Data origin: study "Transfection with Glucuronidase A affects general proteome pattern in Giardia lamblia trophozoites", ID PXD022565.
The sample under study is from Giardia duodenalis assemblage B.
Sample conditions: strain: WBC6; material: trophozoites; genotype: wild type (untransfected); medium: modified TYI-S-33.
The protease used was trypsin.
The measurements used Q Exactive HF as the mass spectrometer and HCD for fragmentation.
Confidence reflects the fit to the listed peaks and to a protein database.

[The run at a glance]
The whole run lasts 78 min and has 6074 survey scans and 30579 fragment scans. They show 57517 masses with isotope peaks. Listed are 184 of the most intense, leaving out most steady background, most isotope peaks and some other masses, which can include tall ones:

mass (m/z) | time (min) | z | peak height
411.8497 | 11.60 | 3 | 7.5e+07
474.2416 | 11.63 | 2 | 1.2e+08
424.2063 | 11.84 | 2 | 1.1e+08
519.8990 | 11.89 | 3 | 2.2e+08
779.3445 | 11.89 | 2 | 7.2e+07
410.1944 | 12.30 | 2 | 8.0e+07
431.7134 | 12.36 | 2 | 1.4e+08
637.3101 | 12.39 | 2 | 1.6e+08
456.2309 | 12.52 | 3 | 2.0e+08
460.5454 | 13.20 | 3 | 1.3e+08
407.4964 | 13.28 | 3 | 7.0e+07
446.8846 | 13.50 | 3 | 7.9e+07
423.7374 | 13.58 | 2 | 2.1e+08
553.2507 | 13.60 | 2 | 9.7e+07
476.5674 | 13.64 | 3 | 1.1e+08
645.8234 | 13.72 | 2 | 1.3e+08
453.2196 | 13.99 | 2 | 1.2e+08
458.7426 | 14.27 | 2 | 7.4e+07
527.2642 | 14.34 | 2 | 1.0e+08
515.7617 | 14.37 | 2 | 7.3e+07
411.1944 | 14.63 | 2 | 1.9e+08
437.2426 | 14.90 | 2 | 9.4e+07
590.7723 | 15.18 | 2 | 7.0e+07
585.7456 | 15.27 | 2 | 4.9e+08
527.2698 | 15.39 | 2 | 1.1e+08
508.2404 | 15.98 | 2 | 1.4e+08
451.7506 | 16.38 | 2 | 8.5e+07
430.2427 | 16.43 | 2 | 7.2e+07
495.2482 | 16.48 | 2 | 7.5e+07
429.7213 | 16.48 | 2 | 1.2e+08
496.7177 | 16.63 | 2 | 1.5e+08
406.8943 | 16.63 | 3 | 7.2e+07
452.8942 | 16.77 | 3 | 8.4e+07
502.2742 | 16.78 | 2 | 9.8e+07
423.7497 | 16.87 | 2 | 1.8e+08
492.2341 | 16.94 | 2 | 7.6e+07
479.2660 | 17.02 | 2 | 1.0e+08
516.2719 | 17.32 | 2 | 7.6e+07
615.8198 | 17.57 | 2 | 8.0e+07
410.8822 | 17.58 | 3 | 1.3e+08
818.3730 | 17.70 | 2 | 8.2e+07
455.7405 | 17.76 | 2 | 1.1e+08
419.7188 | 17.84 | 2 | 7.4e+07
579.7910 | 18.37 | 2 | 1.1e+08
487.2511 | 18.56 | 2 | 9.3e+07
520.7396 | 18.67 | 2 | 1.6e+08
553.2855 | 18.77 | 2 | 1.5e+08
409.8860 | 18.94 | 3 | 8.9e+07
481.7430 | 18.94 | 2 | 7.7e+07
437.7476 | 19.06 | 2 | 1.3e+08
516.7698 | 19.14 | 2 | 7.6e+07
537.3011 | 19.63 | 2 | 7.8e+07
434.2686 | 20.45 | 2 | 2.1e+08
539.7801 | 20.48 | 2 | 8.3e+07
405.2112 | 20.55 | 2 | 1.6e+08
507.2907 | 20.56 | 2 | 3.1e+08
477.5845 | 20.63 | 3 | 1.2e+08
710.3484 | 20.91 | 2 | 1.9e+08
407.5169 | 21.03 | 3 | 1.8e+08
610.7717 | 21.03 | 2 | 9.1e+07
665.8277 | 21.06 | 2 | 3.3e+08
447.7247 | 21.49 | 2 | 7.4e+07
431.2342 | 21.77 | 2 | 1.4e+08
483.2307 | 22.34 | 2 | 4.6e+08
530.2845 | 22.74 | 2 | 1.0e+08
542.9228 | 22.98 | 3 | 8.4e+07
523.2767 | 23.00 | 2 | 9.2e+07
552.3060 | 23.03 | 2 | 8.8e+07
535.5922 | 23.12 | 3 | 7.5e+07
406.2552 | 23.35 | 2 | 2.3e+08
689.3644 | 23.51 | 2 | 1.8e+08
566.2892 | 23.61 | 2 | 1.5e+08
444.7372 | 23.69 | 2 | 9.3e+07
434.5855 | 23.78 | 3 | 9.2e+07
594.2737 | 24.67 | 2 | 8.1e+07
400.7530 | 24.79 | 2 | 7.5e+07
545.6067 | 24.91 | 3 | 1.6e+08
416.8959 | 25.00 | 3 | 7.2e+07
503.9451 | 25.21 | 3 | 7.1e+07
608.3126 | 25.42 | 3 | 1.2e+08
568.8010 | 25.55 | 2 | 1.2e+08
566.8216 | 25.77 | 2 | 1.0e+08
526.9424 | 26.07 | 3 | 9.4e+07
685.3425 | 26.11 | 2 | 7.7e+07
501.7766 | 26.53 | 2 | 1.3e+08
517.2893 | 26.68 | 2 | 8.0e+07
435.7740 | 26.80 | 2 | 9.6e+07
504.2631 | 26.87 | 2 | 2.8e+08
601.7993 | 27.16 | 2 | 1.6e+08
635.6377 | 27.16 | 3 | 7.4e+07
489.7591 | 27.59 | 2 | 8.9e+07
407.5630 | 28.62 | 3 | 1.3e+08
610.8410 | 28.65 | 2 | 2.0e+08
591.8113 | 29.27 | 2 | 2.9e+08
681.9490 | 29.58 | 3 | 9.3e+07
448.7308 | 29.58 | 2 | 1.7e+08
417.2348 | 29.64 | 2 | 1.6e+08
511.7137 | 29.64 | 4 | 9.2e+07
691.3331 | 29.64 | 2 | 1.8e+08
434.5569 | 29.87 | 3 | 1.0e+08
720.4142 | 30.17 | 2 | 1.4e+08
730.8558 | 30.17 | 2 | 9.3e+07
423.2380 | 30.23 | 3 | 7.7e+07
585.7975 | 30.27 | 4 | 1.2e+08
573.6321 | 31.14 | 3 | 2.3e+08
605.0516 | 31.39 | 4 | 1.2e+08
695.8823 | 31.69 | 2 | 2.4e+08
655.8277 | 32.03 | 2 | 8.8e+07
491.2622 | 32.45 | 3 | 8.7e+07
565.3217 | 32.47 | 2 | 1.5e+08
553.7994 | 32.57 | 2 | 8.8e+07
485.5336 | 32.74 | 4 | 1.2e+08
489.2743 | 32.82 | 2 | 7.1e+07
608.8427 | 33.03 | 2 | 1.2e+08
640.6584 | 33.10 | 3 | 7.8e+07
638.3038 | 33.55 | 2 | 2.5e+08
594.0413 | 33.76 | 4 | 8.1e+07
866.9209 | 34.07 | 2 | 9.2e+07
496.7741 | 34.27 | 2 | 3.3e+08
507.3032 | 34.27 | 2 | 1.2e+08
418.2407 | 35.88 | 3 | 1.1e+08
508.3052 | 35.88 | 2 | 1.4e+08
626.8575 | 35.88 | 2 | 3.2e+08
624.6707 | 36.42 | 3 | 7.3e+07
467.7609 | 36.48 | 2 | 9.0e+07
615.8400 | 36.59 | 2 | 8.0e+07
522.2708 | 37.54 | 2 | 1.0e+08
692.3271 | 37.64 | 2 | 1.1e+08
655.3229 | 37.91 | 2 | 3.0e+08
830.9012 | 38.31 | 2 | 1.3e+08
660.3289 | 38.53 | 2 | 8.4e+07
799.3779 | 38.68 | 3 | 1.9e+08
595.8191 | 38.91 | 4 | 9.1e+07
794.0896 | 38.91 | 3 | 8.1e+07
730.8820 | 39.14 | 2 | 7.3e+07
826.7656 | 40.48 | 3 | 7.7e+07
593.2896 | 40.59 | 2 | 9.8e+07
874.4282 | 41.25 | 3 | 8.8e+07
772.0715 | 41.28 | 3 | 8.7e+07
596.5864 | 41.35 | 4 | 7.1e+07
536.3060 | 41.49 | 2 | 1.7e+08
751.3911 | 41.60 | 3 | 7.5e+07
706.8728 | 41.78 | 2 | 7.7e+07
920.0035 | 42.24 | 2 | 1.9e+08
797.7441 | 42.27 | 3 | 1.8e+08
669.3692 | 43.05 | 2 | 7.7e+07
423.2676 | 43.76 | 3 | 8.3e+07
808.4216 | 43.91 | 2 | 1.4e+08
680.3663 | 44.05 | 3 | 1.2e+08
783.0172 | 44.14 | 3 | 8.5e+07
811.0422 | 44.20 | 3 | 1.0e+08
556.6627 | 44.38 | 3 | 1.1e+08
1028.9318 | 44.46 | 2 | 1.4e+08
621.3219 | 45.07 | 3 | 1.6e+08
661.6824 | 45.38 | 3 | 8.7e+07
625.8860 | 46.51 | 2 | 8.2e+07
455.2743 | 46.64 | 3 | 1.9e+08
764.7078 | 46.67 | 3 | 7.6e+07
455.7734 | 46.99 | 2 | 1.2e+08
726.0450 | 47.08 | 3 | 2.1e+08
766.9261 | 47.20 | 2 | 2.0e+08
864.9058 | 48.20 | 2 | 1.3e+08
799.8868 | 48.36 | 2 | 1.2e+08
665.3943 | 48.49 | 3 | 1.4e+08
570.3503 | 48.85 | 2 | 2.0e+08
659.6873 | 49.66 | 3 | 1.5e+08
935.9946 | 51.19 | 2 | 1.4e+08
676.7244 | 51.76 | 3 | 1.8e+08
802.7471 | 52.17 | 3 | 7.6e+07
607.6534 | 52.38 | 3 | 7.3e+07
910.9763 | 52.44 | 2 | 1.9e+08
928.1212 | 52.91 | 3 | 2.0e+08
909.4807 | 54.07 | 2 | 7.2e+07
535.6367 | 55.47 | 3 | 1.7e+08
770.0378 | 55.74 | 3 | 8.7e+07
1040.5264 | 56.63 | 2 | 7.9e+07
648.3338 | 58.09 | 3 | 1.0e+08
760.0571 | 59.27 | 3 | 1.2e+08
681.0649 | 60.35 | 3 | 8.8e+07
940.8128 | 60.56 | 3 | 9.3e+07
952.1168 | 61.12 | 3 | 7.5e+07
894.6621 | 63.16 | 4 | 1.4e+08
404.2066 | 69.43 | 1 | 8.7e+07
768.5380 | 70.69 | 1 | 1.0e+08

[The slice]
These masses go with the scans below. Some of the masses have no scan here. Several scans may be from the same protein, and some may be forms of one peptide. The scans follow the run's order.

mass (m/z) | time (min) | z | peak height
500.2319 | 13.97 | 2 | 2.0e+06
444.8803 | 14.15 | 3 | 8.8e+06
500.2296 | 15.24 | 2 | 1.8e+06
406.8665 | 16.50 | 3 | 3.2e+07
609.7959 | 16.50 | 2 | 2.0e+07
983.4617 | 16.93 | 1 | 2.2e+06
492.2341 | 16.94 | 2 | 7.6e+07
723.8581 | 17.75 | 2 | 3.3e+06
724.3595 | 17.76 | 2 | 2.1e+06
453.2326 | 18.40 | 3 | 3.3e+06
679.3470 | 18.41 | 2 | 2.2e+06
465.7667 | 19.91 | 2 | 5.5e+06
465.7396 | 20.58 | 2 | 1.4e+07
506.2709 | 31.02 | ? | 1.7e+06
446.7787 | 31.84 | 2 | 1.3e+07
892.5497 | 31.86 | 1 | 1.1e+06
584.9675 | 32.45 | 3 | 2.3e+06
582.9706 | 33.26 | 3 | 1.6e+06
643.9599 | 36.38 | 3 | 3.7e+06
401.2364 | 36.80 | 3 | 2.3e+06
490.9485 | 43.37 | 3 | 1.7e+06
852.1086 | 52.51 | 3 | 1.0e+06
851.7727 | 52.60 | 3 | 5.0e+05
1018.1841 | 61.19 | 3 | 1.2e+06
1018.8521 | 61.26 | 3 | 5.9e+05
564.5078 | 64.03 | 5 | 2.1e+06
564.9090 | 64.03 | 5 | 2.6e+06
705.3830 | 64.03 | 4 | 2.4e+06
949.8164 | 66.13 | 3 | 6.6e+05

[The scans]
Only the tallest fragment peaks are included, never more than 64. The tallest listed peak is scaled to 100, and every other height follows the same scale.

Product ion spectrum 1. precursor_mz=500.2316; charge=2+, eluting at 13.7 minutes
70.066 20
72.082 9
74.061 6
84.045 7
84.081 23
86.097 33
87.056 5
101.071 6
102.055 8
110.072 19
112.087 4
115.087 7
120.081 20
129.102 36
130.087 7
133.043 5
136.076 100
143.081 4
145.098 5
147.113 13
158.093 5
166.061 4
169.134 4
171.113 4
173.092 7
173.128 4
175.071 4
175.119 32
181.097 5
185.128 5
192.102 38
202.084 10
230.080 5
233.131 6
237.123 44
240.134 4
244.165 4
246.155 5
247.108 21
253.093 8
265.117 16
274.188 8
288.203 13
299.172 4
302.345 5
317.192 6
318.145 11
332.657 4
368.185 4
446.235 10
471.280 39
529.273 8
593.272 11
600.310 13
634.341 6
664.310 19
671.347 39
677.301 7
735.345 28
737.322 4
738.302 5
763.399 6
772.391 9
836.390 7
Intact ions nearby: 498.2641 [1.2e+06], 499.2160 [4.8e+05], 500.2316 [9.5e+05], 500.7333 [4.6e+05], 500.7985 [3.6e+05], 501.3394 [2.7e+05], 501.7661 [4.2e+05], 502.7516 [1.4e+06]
Annotation: imm T 74.061, imm E-H2O 84.045, imm E 102.055, imm R-NH3 112.087, imm Y 136.076, y1-NH3 158.093, y1 175.119, a2 237.123, y2 246.155, b2-H2O 247.108, b2 265.117, y3 317.192, b3-H2O 318.145, y6^2 332.657, y4 446.235, y5-CH4SO 529.273, y5 593.272, y6-CH4SO 600.310, y6 664.310, y7-CH4SO 671.347, y7 735.345, y8-CH4SO 772.391, y8 836.390
Possible identities:
1. YTAAM(+15.99)EAAR: high

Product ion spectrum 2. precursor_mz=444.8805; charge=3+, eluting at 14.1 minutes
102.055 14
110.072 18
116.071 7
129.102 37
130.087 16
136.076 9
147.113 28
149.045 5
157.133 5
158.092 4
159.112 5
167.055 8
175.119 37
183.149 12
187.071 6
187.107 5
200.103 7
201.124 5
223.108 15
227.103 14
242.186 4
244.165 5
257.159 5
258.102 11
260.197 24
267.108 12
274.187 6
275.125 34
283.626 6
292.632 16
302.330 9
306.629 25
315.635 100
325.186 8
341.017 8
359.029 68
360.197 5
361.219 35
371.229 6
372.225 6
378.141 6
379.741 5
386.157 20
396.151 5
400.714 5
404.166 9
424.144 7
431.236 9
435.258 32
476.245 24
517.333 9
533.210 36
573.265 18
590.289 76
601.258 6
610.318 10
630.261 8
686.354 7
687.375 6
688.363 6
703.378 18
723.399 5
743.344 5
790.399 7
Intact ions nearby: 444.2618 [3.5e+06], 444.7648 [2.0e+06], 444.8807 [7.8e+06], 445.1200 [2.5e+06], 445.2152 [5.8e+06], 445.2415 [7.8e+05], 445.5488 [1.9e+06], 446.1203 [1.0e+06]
Annotation: imm E 102.055, imm H 110.072, y1-NH3 158.092, int(SV-CO) 159.112, y1 175.119, int(SV) 187.107, int(EP) 227.103, y2-NH3 257.159, b4-H2O^2 258.102, b4^2 267.108, y2 274.187, b2 275.125, b5-H2O^2 306.629, b5^2 315.635, int(PLN) 325.186, y3 361.219, int(HEE-H2O) 378.141, b3-H2O 386.157, int(HEE) 396.151, y7^2 400.714, b3 404.166, y4 476.245, b4 533.210, y5-NH3 573.265, y5 590.289, b5 630.261, y6 703.378, b6 743.344
Possible identities:
1. HHEEPLNDSVR: high

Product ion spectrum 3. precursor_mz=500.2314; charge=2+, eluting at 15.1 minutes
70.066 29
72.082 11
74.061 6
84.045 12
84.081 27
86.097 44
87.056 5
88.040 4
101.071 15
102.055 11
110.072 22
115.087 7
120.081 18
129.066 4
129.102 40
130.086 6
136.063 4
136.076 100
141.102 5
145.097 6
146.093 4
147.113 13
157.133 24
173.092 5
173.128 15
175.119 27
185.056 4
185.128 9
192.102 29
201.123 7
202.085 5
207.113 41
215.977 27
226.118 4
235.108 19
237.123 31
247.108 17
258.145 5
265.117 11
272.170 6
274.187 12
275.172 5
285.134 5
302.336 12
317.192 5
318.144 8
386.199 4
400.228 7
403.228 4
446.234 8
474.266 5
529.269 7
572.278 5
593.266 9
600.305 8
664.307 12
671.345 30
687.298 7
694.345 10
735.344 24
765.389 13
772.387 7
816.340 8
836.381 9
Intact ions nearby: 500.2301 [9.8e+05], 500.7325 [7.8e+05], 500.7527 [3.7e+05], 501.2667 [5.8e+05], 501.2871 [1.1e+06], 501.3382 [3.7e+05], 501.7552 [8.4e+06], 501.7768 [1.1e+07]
The same precursor as scan 1. Recurring here: scan 1's b2, y1, y3, y4, y5, y6, y7 and y8.
Annotation: imm T 74.061, imm E-H2O 84.045, imm E 102.055, imm Y 136.076, y1 175.119, a2 237.123, b2-H2O 247.108, b2 265.117, y3 317.192, b3-H2O 318.144, y4 446.234, y5-CH4SO 529.269, y5 593.266, y6-CH4SO 600.305, y6 664.307, y7-CH4SO 671.345, y7 735.344, y8-CH4SO 772.387, y8 836.381
Possible identities:
1. YTAAM(+15.99)EAAR: high

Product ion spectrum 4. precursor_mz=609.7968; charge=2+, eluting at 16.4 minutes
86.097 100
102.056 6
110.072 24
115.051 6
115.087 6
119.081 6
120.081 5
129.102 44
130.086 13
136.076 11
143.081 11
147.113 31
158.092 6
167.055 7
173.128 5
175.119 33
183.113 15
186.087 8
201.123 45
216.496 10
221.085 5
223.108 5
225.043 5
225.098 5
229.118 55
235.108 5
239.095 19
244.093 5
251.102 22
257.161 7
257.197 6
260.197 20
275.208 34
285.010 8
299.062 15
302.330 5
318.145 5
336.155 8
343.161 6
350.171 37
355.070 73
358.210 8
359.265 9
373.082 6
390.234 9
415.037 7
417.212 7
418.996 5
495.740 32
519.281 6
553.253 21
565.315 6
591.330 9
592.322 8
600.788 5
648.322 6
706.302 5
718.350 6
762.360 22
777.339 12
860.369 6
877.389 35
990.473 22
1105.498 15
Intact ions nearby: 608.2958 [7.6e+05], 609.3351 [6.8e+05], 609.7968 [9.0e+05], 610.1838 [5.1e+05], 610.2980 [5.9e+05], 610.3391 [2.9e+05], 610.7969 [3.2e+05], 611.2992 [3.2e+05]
Annotation: imm L/I 86.097, imm E 102.056, y1-H2O 129.102, y1-NH3 130.086, y1 147.113, a2 201.123, b2 229.118, int(NE) 244.093, y2-H2O 257.197, y2 275.208, int(LDN) 343.161, y3 390.234, y8^2 495.740, y4 519.281, y9^2 553.253, prec-H2O^2 600.788, y5 648.322, y6 762.360, y7-NH3 860.369, y7 877.389, y8 990.473, y9 1105.498
Possible identities:
1. LDLDNEEDKK: high

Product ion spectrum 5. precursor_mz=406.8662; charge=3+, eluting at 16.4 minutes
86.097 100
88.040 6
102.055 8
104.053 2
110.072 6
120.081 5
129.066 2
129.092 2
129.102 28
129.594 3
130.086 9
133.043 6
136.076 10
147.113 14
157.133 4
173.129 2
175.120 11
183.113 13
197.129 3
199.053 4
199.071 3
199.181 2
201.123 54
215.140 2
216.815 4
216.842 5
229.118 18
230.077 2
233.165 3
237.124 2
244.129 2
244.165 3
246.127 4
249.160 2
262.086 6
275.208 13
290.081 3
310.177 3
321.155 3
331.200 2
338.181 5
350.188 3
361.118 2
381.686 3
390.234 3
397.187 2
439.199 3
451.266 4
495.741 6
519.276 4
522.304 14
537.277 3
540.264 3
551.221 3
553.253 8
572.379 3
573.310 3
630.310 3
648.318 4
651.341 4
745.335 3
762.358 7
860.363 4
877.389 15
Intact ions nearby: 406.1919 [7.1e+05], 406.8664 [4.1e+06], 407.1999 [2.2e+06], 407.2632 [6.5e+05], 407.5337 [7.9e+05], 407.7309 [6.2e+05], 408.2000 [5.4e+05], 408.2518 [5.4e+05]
Same neutral mass as scan 4, at another charge and at about the same time. Shared peaks include that scan's y2, y3, y4, y5, y6, y7, y8^2 and y9^2.
Annotation: imm L/I 86.097, imm D 88.040, imm E 102.055, y1-H2O 129.102, y2-NH3^2 129.594, y1-NH3 130.086, y1 147.113, a2 201.123, b2 229.118, int(DN) 230.077, int(DK) 244.129, y2 275.208, y6^2 381.686, y3 390.234, y7^2 439.199, y8^2 495.741, y4 519.276, y9^2 553.253, y5-H2O 630.310, y5 648.318, y6-NH3 745.335, y6 762.358, y7-NH3 860.363, y7 877.389
Possible identities:
1. LDLDNEEDKK: high

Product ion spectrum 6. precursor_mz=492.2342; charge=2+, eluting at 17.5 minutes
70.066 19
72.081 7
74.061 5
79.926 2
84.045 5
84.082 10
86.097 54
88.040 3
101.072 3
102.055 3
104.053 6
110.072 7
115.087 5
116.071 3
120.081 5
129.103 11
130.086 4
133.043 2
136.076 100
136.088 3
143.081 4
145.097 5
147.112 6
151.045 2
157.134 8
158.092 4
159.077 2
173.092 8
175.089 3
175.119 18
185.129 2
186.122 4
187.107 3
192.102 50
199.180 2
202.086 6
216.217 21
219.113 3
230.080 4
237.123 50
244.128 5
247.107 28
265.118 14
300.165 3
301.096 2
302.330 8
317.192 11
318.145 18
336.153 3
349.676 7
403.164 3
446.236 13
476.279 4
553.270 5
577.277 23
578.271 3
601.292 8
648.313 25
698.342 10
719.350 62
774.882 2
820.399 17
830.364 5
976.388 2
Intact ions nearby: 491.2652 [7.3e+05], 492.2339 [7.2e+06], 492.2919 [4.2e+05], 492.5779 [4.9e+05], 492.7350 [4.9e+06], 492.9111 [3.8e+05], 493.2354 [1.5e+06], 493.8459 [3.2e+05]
Compared with scan 3, the neutral mass is about 15.99 Da lighter. Shared peaks include scan 3's b2, y1, y3 and y4. Moved by the same mass: scan 3's y5 to 577.277, y6 to 648.313, y7 to 719.350, y8 to 820.399.
Annotation: imm T 74.061, imm E-H2O 84.045, imm E 102.055, imm M 104.053, int(AA-CO) 115.087, imm Y 136.076, int(AA) 143.081, int(TA-CO) 145.097, y1-NH3 158.092, int(TA) 173.092, y1 175.119, a2 237.123, int(TAA) 244.128, b2-H2O 247.107, b2 265.118, y3-NH3 300.165, y3 317.192, b3-H2O 318.145, b3 336.153, int(AAME) 403.164, y4 446.236, y5 577.277, y6 648.313, y7 719.350, y8 820.399
Possible identities:
1. YTAAMEAAR: high

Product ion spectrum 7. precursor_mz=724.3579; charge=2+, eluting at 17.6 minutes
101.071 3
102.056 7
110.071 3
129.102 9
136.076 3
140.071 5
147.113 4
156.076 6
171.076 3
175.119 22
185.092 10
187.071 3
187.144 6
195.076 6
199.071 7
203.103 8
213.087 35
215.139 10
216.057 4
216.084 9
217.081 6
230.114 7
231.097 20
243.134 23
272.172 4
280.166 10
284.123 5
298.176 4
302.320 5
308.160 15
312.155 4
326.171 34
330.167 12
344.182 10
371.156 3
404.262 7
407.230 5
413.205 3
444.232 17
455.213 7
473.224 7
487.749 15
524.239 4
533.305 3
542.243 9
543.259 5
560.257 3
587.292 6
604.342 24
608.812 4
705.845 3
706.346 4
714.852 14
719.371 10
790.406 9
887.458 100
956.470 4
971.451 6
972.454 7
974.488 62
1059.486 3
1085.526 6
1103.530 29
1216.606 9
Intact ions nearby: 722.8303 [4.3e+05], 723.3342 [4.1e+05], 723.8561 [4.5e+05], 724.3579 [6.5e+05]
Annotation: a1 102.056, y1 175.119, int(SP) 185.092, int(AD) 187.071, int(TL-CO) 187.144, int(ES-H2O) 199.071, a2 203.103, b2-H2O 213.087, int(TL) 215.139, int(ES) 217.081, b2 231.097, int(LE) 243.134, int(PAD) 284.123, int(LES-H2O) 312.155, b3-H2O 326.171, int(LES) 330.167, b3 344.182, int(SPAD) 371.156, y3 404.262, y8^2 444.232, b4-H2O 455.213, b4 473.224, y9^2 487.749, y4 533.305, b5-H2O 542.243, y10-H2O^2 543.259, b5 560.257, y5 604.342, y11^2 608.812, prec-H2O^2 714.852, y6 719.371, y7 790.406, y8 887.458, y9-H2O 956.470, y9 974.488, y10-H2O 1085.526, y10 1103.530, y11 1216.606
Possible identities:
1. ETLESPADAETKR as its M+1 isotope: high

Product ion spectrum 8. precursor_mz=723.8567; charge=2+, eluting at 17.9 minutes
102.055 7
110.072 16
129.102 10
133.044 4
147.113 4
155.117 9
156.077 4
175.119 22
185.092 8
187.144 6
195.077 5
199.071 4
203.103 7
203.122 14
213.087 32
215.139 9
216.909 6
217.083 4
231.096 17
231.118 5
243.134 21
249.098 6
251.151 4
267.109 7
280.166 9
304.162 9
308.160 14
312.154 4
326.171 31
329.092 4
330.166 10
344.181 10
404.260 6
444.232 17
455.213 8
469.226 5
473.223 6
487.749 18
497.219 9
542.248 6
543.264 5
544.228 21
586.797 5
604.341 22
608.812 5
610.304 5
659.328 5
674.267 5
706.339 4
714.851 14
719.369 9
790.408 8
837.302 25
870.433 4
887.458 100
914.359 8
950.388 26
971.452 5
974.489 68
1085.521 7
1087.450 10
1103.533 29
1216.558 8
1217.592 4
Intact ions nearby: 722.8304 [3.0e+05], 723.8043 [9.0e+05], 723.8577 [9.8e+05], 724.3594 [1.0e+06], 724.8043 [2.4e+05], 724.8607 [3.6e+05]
Annotation: a1 102.055, y1 175.119, int(SP) 185.092, int(TL-CO) 187.144, int(ES-H2O) 199.071, a2 203.103, b2-H2O 213.087, int(TL) 215.139, int(ES) 217.083, b2 231.096, int(LE) 243.134, int(LES-H2O) 312.154, b3-H2O 326.171, int(LES) 330.166, b3 344.181, y3 404.260, y8^2 444.232, b4-H2O 455.213, b4 473.223, y9^2 487.749, b5-H2O 542.248, y10-H2O^2 543.264, y5 604.341, y11^2 608.812, prec-H2O^2 714.851, y6 719.369, y7 790.408, y8-NH3 870.433, y8 887.458, y9 974.489, y10-H2O 1085.521, y10 1103.533
Possible identities:
1. ETLESPADAETKR: high

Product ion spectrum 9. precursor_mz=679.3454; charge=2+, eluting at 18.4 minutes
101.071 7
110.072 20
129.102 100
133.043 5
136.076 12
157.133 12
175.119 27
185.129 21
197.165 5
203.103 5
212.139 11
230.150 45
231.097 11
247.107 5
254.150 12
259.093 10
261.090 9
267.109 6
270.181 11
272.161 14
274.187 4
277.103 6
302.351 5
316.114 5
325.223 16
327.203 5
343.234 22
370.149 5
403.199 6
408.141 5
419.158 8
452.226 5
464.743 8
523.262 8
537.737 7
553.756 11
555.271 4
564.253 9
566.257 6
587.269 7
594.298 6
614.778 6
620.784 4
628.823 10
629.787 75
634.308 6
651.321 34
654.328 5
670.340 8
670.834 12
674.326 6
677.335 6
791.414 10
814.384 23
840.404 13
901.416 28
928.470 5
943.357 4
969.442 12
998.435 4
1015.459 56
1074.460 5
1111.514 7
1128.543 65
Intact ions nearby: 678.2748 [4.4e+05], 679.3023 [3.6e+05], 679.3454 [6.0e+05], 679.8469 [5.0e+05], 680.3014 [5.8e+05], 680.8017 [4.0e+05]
Annotation: imm Y 136.076, y1 175.119, b2-H2O 212.139, b2 230.150, b3-H2O 325.223, b3 343.234, y3 452.226, y4 523.262, y5 594.298, y11^2 628.823, y6 651.321, prec-H2O^2 670.340, prec-NH3^2 670.834, y7 814.384, y8 901.416, y9-NH3 998.435, y9 1015.459, y10-NH3 1111.514, y10 1128.543
Possible identities:
1. TKLNSYGAAYNR: high

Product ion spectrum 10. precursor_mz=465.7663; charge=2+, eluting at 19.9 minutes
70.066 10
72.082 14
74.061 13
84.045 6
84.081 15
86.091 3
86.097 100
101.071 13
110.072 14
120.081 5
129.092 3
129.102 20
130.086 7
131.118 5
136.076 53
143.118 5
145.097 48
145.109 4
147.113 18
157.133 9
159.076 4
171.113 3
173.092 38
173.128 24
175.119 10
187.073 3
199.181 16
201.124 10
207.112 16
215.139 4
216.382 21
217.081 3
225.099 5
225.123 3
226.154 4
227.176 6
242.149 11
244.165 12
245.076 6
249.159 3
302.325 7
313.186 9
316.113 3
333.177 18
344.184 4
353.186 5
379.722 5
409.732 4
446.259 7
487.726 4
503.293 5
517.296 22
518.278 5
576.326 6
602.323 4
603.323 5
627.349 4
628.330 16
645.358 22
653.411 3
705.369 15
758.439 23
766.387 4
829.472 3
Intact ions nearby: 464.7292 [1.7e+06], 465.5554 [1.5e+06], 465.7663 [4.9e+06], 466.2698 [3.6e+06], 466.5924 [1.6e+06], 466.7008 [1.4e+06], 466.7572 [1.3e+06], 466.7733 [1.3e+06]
Annotation: a1 74.061, imm E-H2O 84.045, imm K-NH3 84.081, imm L/I 86.097, imm Q 101.071, y1-H2O 129.102, y1-NH3 130.086, int(IG-CO) 143.118, a2 145.097, y1 147.113, int(GE-CO) 159.076, int(IG) 171.113, b2 173.092, int(GE) 187.073, int(IQ) 242.149, int(AIQ) 313.186, y3 333.177, y7^2 379.722, y4 446.259, y5 517.296, y6-H2O 627.349, y6-NH3 628.330, y6 645.358, y7 758.439, y8 829.472
Possible identities:
1. TAIQAIGEK: high

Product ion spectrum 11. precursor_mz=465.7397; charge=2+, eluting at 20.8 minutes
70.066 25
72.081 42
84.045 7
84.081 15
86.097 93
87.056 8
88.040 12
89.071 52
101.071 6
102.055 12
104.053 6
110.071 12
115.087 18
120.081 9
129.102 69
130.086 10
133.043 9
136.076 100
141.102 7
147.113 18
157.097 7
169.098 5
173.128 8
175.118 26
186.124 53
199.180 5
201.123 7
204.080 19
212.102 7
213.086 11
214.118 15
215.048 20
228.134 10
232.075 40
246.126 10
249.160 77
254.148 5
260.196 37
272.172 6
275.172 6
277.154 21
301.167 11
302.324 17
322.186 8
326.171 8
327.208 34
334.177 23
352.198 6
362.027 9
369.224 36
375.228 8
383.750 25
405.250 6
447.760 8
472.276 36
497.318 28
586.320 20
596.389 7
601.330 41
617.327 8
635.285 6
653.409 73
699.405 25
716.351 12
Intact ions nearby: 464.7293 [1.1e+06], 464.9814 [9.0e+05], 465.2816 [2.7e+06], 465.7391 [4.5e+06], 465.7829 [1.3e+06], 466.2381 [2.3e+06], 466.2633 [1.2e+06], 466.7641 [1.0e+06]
Annotation: imm P 70.066, imm K-NH3 84.081, imm L/I 86.097, imm N 87.056, imm D 88.040, y1-H2O 129.102, y1-NH3 130.086, imm C(cam) 133.043, y1 147.113, a2 204.080, b2 232.075, y2 260.196, int(PDL) 326.171, y3 375.228, y4 472.276, y5 586.320, y6 699.405
Possible identities:
1. AC(+57.02)LNPDLK: high

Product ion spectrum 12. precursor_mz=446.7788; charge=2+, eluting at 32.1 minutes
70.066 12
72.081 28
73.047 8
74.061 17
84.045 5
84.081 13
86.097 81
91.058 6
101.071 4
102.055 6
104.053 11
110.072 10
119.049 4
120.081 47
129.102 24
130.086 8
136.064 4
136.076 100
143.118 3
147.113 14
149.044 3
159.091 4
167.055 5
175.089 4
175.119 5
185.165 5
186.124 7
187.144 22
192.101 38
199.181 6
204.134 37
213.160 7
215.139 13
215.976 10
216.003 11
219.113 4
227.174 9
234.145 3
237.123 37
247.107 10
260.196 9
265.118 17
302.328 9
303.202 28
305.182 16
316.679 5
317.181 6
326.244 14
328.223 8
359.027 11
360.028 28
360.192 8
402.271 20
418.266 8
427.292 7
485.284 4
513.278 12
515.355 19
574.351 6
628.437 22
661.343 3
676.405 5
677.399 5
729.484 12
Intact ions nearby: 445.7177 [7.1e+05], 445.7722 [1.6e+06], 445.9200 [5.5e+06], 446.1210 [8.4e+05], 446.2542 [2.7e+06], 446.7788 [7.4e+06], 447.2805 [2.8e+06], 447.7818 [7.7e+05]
Annotation: imm V 72.081, imm T 74.061, imm K-NH3 84.081, imm L/I 86.097, y1-H2O 129.102, y1-NH3 130.086, imm Y 136.076, y1 147.113, int(IV-CO) 185.165, y2-H2O 186.124, int(TI-CO) 187.144, int(II-CO) 199.181, y2 204.134, int(IV) 213.160, int(TI) 215.139, int(II) 227.174, a2 237.123, b2-H2O 247.107, b2 265.118, y3 303.202, int(IIV) 326.244, int(TII) 328.223, b3-H2O 360.192, y4 402.271, int(TIIV) 427.292, y5 515.355, y6 628.437, y7 729.484
Possible identities:
1. YTIIVVGK: high
Another precursor seems to contribute: LRNEFTGVLTGK (3+, m/z 445.59): y3 305.182, y4 418.266, b4 513.278, y6 574.351

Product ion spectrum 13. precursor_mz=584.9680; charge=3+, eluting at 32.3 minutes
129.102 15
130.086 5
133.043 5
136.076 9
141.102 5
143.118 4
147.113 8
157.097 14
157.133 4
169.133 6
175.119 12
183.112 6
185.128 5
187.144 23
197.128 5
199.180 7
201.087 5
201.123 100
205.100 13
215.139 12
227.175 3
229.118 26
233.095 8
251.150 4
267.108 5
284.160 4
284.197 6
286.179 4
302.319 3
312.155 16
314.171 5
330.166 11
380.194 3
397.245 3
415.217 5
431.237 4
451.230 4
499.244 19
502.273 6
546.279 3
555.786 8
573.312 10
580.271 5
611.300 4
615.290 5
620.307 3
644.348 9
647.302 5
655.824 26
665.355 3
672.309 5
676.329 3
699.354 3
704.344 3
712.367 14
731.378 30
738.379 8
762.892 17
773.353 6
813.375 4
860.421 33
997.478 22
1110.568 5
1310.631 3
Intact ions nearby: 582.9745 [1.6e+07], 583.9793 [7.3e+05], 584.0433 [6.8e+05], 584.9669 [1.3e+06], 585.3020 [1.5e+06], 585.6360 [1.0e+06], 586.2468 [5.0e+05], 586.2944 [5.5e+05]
Annotation: int(IA-CO) 157.133, y1 175.119, int(IA) 185.128, int(LT-CO) 187.144, int(LT-H2O) 197.128, int(AE) 201.087, a2 201.123, int(LT) 215.139, b2 229.118, int(LH) 251.150, int(HE) 267.108, b3-H2O 312.155, int(IAE) 314.171, b3 330.166, int(ELH) 380.194, int(TIAE) 415.217, y3 431.237, int(AELH) 451.230, y9^2 499.244, y4 502.273, y10^2 555.786, y5 573.312, y11-H2O^2 611.300, y11^2 620.307, y6 644.348, y12^2 655.824, y13^2 712.367, y7 731.378, y14^2 762.892, y8 860.421, y9 997.478, y10 1110.568
Possible identities:
1. DLTIAELHESAAAQQR: high

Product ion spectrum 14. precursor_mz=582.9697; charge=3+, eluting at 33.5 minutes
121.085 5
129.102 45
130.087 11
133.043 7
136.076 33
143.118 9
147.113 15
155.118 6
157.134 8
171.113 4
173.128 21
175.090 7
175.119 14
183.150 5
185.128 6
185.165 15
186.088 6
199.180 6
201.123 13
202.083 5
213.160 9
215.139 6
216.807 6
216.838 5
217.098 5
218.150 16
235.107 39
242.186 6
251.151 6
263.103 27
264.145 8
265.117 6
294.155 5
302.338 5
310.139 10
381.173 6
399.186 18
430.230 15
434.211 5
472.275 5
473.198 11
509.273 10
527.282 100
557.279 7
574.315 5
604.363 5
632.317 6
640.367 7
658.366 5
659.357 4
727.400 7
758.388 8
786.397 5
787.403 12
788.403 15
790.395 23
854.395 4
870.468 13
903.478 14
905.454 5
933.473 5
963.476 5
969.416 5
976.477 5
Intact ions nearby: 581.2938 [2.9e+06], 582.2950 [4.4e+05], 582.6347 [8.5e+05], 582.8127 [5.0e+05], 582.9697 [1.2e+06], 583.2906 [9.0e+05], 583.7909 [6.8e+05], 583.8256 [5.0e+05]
Annotation: y1-H2O 129.102, y1-NH3 130.087, imm C(cam) 133.043, y1 147.113, y2-NH3 201.123, y2 218.150, b2 242.186, y5^2 264.145, int(PPD) 310.139, y4 430.230, y5-H2O 509.273, y5 527.282, y6 640.367, y7 727.400, b6 758.388, b7 905.454
Possible identities:
1. LKQC(+57.02)LDFNSLPPDAK as its M+1 isotope: fairly high
2. LKQC(+57.02)LDFSNLPPDAK as its M+1 isotope: very low
Another sequence also explains some of the peaks.

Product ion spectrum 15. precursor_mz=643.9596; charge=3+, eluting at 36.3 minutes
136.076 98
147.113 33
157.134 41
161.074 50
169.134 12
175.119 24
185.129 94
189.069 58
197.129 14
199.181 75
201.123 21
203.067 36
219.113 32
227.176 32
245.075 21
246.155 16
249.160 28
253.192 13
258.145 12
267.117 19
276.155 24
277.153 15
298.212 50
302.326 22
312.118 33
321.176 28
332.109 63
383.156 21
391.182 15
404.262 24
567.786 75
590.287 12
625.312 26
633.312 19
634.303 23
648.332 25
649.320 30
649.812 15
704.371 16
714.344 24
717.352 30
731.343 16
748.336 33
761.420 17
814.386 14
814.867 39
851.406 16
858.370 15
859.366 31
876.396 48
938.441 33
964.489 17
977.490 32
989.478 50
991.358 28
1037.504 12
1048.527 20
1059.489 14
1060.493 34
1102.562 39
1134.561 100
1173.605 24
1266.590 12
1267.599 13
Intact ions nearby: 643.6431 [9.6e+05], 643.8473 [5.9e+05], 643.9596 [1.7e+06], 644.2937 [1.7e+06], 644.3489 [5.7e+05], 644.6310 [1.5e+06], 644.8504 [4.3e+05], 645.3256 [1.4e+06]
Annotation: imm Y 136.076, y1 147.113, a2 161.074, b2 189.069, y3 321.176, int(SDE) 332.109, y10^2 567.786, y11^2 649.320, y6 714.344, y14^2 814.867, y7 851.406, y8 938.441, y9 1037.504, y10 1134.561
Possible identities:
1. GMISDEYPVSHYMVSSK: high
Another precursor seems to contribute: IALLQDEIDEK (2+, m/z 643.85): b2 185.129, y2 276.155, b3 298.212, y3 391.182, y5 633.312, y6 748.336, y7 876.396, y8 989.478, y9 1102.562, y10 1173.605

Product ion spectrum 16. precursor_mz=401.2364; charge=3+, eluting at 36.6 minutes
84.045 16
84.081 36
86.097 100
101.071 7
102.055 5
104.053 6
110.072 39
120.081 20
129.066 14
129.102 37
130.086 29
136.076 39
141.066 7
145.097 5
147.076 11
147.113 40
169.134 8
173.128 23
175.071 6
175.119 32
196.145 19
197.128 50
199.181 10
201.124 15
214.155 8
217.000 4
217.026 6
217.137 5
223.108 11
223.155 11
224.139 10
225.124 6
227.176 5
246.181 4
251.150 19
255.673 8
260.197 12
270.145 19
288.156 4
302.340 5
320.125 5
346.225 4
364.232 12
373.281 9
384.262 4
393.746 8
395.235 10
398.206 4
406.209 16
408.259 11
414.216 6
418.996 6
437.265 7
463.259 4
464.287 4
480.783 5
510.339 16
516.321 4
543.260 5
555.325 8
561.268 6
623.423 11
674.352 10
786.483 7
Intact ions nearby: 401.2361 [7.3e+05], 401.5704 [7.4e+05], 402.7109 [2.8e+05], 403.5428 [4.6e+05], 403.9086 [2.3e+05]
Annotation: imm Q-NH3 84.045, imm K-NH3 84.081, imm L/I 86.097, a1 101.071, imm H 110.072, y1-H2O 129.102, y1-NH3 130.086, imm Y 136.076, int(SS-CO) 147.076, y1 147.113, int(LS-CO) 173.128, int(SS) 175.071, int(II-CO) 199.181, int(LS) 201.124, a2 214.155, int(LH-CO) 223.155, b2-H2O 224.139, b2-NH3 225.124, int(II) 227.176, int(LH) 251.150, y4^2 255.673, y2 260.197, int(LSS-H2O) 270.145, int(LSS) 288.156, int(LHI) 364.232, y3 373.281, y6^2 393.746, prec-H2O^3 395.235, b4-H2O 398.206, b7-H2O^2 406.209, int(YLH) 414.216, y7^2 437.265, y8^2 480.783, y4 510.339, b5-H2O 561.268, y5 623.423, b6-H2O 674.352, y6 786.483
Possible identities:
1. QLSSYLHIIK: high

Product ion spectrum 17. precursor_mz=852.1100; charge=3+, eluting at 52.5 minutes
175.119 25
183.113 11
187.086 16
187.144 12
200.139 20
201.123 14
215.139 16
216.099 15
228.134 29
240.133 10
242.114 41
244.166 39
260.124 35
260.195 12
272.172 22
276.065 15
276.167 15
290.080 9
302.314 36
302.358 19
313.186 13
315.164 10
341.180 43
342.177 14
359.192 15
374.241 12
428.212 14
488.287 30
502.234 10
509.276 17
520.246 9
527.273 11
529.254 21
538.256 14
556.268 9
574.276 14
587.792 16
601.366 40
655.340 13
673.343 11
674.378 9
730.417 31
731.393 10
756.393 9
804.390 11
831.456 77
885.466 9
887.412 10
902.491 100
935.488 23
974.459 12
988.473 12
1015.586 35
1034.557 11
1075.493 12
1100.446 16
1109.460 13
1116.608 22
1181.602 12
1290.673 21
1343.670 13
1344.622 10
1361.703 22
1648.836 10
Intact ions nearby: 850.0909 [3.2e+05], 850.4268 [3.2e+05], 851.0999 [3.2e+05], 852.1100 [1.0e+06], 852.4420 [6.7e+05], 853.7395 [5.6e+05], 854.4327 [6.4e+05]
Annotation: int(TV-H2O) 183.113, int(TL-CO) 187.144, int(VQ-CO) 200.139, int(TV) 201.123, int(TL) 215.139, int(QS) 216.099, int(VQ) 228.134, b3-H2O 242.114, b3 260.124, y2 260.195, int(VQS) 315.164, b4-H2O 341.180, int(INN) 342.177, b4 359.192, y3 374.241, y4 488.287, b6-H2O 556.268, b6 574.276, y5 601.366, b7-H2O 655.340, b7 673.343, y6 730.417, b8 804.390, y7 831.456, y8-NH3 885.466, b9-H2O 887.412, y8 902.491, b10-H2O 988.473, y9 1015.586, b11-H2O 1075.493, y10 1116.608, y12 1290.673, y13 1361.703
Possible identities:
1. SATVQSVMTTSVASSTLATEINNLK as its M+1 isotope: high

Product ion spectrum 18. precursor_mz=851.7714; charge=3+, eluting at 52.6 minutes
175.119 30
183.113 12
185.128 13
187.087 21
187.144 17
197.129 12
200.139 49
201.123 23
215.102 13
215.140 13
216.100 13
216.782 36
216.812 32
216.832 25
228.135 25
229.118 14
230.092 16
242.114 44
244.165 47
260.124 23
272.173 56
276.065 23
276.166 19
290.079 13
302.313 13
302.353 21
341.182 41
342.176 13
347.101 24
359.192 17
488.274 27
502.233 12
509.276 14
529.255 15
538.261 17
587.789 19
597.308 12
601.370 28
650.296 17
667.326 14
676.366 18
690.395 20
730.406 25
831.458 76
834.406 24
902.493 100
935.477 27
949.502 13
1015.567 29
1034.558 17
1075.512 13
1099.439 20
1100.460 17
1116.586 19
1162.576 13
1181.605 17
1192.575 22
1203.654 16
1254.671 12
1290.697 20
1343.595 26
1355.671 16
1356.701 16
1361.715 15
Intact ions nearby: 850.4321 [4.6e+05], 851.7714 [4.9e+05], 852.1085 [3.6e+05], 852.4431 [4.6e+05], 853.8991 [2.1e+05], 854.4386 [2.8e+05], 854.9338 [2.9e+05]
Annotation: b3-H2O 242.114, b3 260.124, b4-H2O 341.182, int(INN) 342.176, b4 359.192, y4 488.274, y5 601.370, y6 730.406, y7 831.458, y8 902.493, y9 1015.567, b11-H2O 1075.512, b12 1192.575, y11 1203.654, y12 1290.697, y13 1361.715
Possible identities:
1. SATVQSVMTTSVASSTLATEINNLK: fairly high

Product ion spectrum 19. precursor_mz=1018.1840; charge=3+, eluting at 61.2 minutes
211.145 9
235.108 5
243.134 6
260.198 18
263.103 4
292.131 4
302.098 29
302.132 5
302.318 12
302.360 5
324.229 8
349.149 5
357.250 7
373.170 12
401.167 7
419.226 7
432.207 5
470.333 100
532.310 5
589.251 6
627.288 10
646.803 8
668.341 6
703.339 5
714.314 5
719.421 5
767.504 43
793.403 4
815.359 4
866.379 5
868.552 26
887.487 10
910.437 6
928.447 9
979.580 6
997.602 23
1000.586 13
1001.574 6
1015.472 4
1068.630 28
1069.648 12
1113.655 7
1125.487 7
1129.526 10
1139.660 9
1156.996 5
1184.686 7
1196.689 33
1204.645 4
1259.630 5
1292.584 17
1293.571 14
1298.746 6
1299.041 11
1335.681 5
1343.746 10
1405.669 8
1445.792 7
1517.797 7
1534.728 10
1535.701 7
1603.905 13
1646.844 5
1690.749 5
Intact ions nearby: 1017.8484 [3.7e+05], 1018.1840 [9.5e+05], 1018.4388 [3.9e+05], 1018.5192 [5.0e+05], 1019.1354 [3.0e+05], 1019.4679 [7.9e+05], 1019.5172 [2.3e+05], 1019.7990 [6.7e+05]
Annotation: int(IP) 211.145, a2 235.108, int(LE) 243.134, y2 260.198, b2 263.103, int(SFG) 292.131, int(AET) 302.132, int(IPI) 324.229, int(AAET) 373.170, y4 470.333, b6 627.288, b12^2 646.803, b13^2 703.339, b7 714.314, y7 767.504, b8 815.359, y8 868.552, b9-H2O 910.437, b9 928.447, y9-H2O 979.580, y9 997.602, b10 1015.472, y10 1068.630, b11 1129.526, y11 1139.660, y12 1196.689, b12 1292.584, y13 1343.746, b13 1405.669, y15 1517.797, b14 1534.728, y16 1646.844, b16-H2O 1690.749
Possible identities:
1. FDHGGISTLSNYLESSFGAAETPSIPILK as its M+1 isotope: high

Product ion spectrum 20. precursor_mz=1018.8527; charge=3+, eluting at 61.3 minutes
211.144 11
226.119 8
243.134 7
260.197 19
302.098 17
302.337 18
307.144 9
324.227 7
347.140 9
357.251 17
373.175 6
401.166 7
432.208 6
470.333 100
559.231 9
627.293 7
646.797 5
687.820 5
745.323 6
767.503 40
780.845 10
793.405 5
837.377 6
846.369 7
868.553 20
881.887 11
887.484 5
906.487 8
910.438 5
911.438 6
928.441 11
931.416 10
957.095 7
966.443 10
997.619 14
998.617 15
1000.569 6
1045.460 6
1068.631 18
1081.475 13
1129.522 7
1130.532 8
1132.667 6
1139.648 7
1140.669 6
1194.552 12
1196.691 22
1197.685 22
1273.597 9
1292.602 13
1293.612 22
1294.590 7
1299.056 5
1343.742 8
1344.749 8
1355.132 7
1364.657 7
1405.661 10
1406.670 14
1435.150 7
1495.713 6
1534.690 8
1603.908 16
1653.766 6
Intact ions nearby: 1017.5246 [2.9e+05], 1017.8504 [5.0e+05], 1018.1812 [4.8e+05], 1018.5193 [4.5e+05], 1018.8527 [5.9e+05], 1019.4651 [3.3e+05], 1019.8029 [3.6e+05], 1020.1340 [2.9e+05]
Annotation: int(IP) 211.144, int(LE) 243.134, y2 260.197, int(IPI) 324.227, y4 470.333, b6 627.293, b12^2 646.797, y7 767.503, b16-NH3^2 846.369, y8 868.553, b9-H2O 910.438, b9-H2O iso1 911.438, b9 928.441, y10 1068.631, b11 1129.522, b11 iso1 1130.532, y11 1139.648, y12 1196.691, y12 iso1 1197.685, b12 1292.602, b12 iso1 1293.612, y13 1343.742, y13 iso1 1344.749, b13 1405.661, b13 iso1 1406.670, b14 1534.690
Possible identities:
1. FDHGGISTLSNYLESSFGAAETPSIPILK as its M+3 isotope: high

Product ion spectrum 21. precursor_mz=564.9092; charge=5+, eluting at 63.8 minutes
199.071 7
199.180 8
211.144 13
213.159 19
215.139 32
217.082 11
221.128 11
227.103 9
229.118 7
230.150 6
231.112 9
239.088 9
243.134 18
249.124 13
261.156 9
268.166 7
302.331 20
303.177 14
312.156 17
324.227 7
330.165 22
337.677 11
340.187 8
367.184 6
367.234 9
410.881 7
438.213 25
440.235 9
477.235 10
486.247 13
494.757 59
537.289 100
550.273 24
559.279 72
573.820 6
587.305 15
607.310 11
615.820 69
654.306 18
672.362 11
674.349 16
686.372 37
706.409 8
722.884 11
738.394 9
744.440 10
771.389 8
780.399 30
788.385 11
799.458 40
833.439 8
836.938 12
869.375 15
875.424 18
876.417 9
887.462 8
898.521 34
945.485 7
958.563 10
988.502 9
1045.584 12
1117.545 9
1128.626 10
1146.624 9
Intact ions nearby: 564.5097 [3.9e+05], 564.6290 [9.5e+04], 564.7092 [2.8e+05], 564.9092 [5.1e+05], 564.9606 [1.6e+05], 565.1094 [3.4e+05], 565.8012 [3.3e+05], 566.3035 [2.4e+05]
Annotation: int(DT-H2O) 199.071, b2 213.159, int(TI) 215.139, int(DT) 217.082, int(FT-CO) 221.128, int(DI) 229.118, int(TK) 230.150, int(FT-H2O) 231.112, int(LE) 243.134, int(FT) 249.124, y2 303.177, int(TID-H2O) 312.156, int(TID) 330.165, y5^2 337.677, y10^3 410.881, y7^2 438.213, y3 440.235, int(FTID) 477.235, y8-NH3^2 486.247, y8^2 494.757, y4 537.289, y9-H2O^2 550.273, y9^2 559.279, b10^2 573.820, y10-NH3^2 607.310, y10^2 615.820, y11^2 672.362, y5 674.349, b6 686.372, y12^2 722.884, b13^2 738.394, y13-H2O^2 771.389, y13^2 780.399, y6 788.385, b7 799.458, y14^2 836.938, y7 875.424, y15^2 887.462, b8 898.521, y8 988.502, b9 1045.584, y9 1117.545, b10-H2O 1128.626, b10 1146.624
Possible identities:
1. LVTKEDIVFTIDTLLELSNHPHQR as its M+2 isotope: high

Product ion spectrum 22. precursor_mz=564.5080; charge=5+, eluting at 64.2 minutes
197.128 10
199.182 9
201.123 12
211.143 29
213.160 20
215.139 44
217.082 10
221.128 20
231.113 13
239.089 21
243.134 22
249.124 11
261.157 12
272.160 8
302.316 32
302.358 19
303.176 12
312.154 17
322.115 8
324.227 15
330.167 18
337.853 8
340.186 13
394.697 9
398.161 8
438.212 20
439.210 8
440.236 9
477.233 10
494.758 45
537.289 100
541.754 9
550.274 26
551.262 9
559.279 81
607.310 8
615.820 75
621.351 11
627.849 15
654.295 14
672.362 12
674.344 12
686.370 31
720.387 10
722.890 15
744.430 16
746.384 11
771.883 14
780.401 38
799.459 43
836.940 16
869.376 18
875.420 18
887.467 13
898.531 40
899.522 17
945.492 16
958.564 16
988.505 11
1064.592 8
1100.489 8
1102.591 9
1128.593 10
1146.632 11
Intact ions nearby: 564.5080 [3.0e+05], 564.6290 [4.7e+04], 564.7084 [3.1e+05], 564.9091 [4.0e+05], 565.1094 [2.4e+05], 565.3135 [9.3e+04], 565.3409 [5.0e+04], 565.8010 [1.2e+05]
Annotation: int(TI-H2O) 197.128, int(VT) 201.123, b2 213.160, int(TI) 215.139, int(DT) 217.082, int(FT-CO) 221.128, int(FT-H2O) 231.113, int(LE) 243.134, int(FT) 249.124, y2 303.176, int(TID-H2O) 312.154, int(TID) 330.167, y6^2 394.697, y7^2 438.212, y3 440.236, int(FTID) 477.233, y8^2 494.758, y4 537.289, y9-H2O^2 550.274, y9^2 559.279, y10-NH3^2 607.310, y10^2 615.820, b11-H2O^2 621.351, y11^2 672.362, y5 674.344, b6 686.370, y12^2 722.890, y13-NH3^2 771.883, y13^2 780.401, b7 799.459, y14^2 836.940, y7 875.420, y15^2 887.467, b8 898.531, y8 988.505, b10 1146.632
Possible identities:
1. LVTKEDIVFTIDTLLELSNHPHQR: high

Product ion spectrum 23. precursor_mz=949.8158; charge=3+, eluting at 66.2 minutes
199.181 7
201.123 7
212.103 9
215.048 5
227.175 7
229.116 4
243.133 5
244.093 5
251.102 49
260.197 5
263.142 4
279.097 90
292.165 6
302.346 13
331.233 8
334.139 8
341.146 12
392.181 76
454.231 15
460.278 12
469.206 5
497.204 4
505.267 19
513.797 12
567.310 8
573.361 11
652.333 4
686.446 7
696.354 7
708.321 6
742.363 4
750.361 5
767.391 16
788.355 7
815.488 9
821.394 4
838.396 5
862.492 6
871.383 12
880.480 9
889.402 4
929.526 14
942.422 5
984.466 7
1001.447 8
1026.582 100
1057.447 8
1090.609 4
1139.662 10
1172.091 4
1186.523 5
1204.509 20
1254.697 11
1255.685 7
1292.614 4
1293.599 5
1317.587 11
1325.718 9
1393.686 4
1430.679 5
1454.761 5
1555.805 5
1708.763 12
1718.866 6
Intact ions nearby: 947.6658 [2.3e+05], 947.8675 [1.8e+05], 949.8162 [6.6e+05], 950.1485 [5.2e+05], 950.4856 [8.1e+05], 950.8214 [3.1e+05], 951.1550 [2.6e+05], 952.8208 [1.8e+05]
Annotation: int(LI-CO) 199.181, int(DL-CO) 201.123, int(PN) 212.103, int(LI) 227.175, int(DL) 229.116, int(EL) 243.133, int(NE) 244.093, a2 251.102, y2 260.197, b2 279.097, int(YK) 292.165, y3 331.233, int(FDA) 334.139, int(PNE) 341.146, b3 392.181, int(LPNE) 454.231, y4 460.278, int(FDAY) 497.204, b4 505.267, y9^2 513.797, int(PNELL) 567.310, y5 573.361, b5 652.333, y6 686.446, int(PNELLE) 696.354, y7 815.488, b7 838.396, y8 929.526, b8 1001.447, y9 1026.582, y10 1139.662, y20^2 1172.091, y11 1254.697, b10 1292.614, y12 1325.718, b11 1393.686, y13 1454.761, y14 1555.805, b14 1708.763, y15 1718.866
Possible identities:
1. DYLIFDAYKYTEADLPNELLEAIK: high

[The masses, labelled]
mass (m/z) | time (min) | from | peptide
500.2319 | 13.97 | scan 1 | YTAAM(+15.99)EAAR
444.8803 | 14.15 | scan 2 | HHEEPLNDSVR
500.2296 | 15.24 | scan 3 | YTAAM(+15.99)EAAR
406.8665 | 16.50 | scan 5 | LDLDNEEDKK
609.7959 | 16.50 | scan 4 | LDLDNEEDKK
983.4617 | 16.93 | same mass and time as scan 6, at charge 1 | YTAAMEAAR
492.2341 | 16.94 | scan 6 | YTAAMEAAR
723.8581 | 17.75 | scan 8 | ETLESPADAETKR
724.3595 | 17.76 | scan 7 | ETLESPADAETKR as its M+1 isotope
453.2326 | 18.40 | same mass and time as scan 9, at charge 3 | TKLNSYGAAYNR
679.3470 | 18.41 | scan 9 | TKLNSYGAAYNR
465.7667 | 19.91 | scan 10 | TAIQAIGEK
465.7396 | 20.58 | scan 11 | AC(+57.02)LNPDLK
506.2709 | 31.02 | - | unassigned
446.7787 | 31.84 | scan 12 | YTIIVVGK
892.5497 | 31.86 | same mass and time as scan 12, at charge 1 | YTIIVVGK
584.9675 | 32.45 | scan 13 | DLTIAELHESAAAQQR
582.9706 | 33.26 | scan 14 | LKQC(+57.02)LDFNSLPPDAK as its M+1 isotope
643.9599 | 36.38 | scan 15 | GMISDEYPVSHYMVSSK
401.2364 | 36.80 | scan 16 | QLSSYLHIIK
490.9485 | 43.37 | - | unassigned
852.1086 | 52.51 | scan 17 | SATVQSVMTTSVASSTLATEINNLK as its M+1 isotope
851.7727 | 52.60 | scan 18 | SATVQSVMTTSVASSTLATEINNLK
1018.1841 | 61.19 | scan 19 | FDHGGISTLSNYLESSFGAAETPSIPILK as its M+1 isotope
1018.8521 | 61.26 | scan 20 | FDHGGISTLSNYLESSFGAAETPSIPILK as its M+3 isotope
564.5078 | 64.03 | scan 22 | LVTKEDIVFTIDTLLELSNHPHQR
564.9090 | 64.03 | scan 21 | LVTKEDIVFTIDTLLELSNHPHQR as its M+2 isotope
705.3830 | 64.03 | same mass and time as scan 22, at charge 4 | LVTKEDIVFTIDTLLELSNHPHQR
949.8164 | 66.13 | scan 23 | DYLIFDAYKYTEADLPNELLEAIK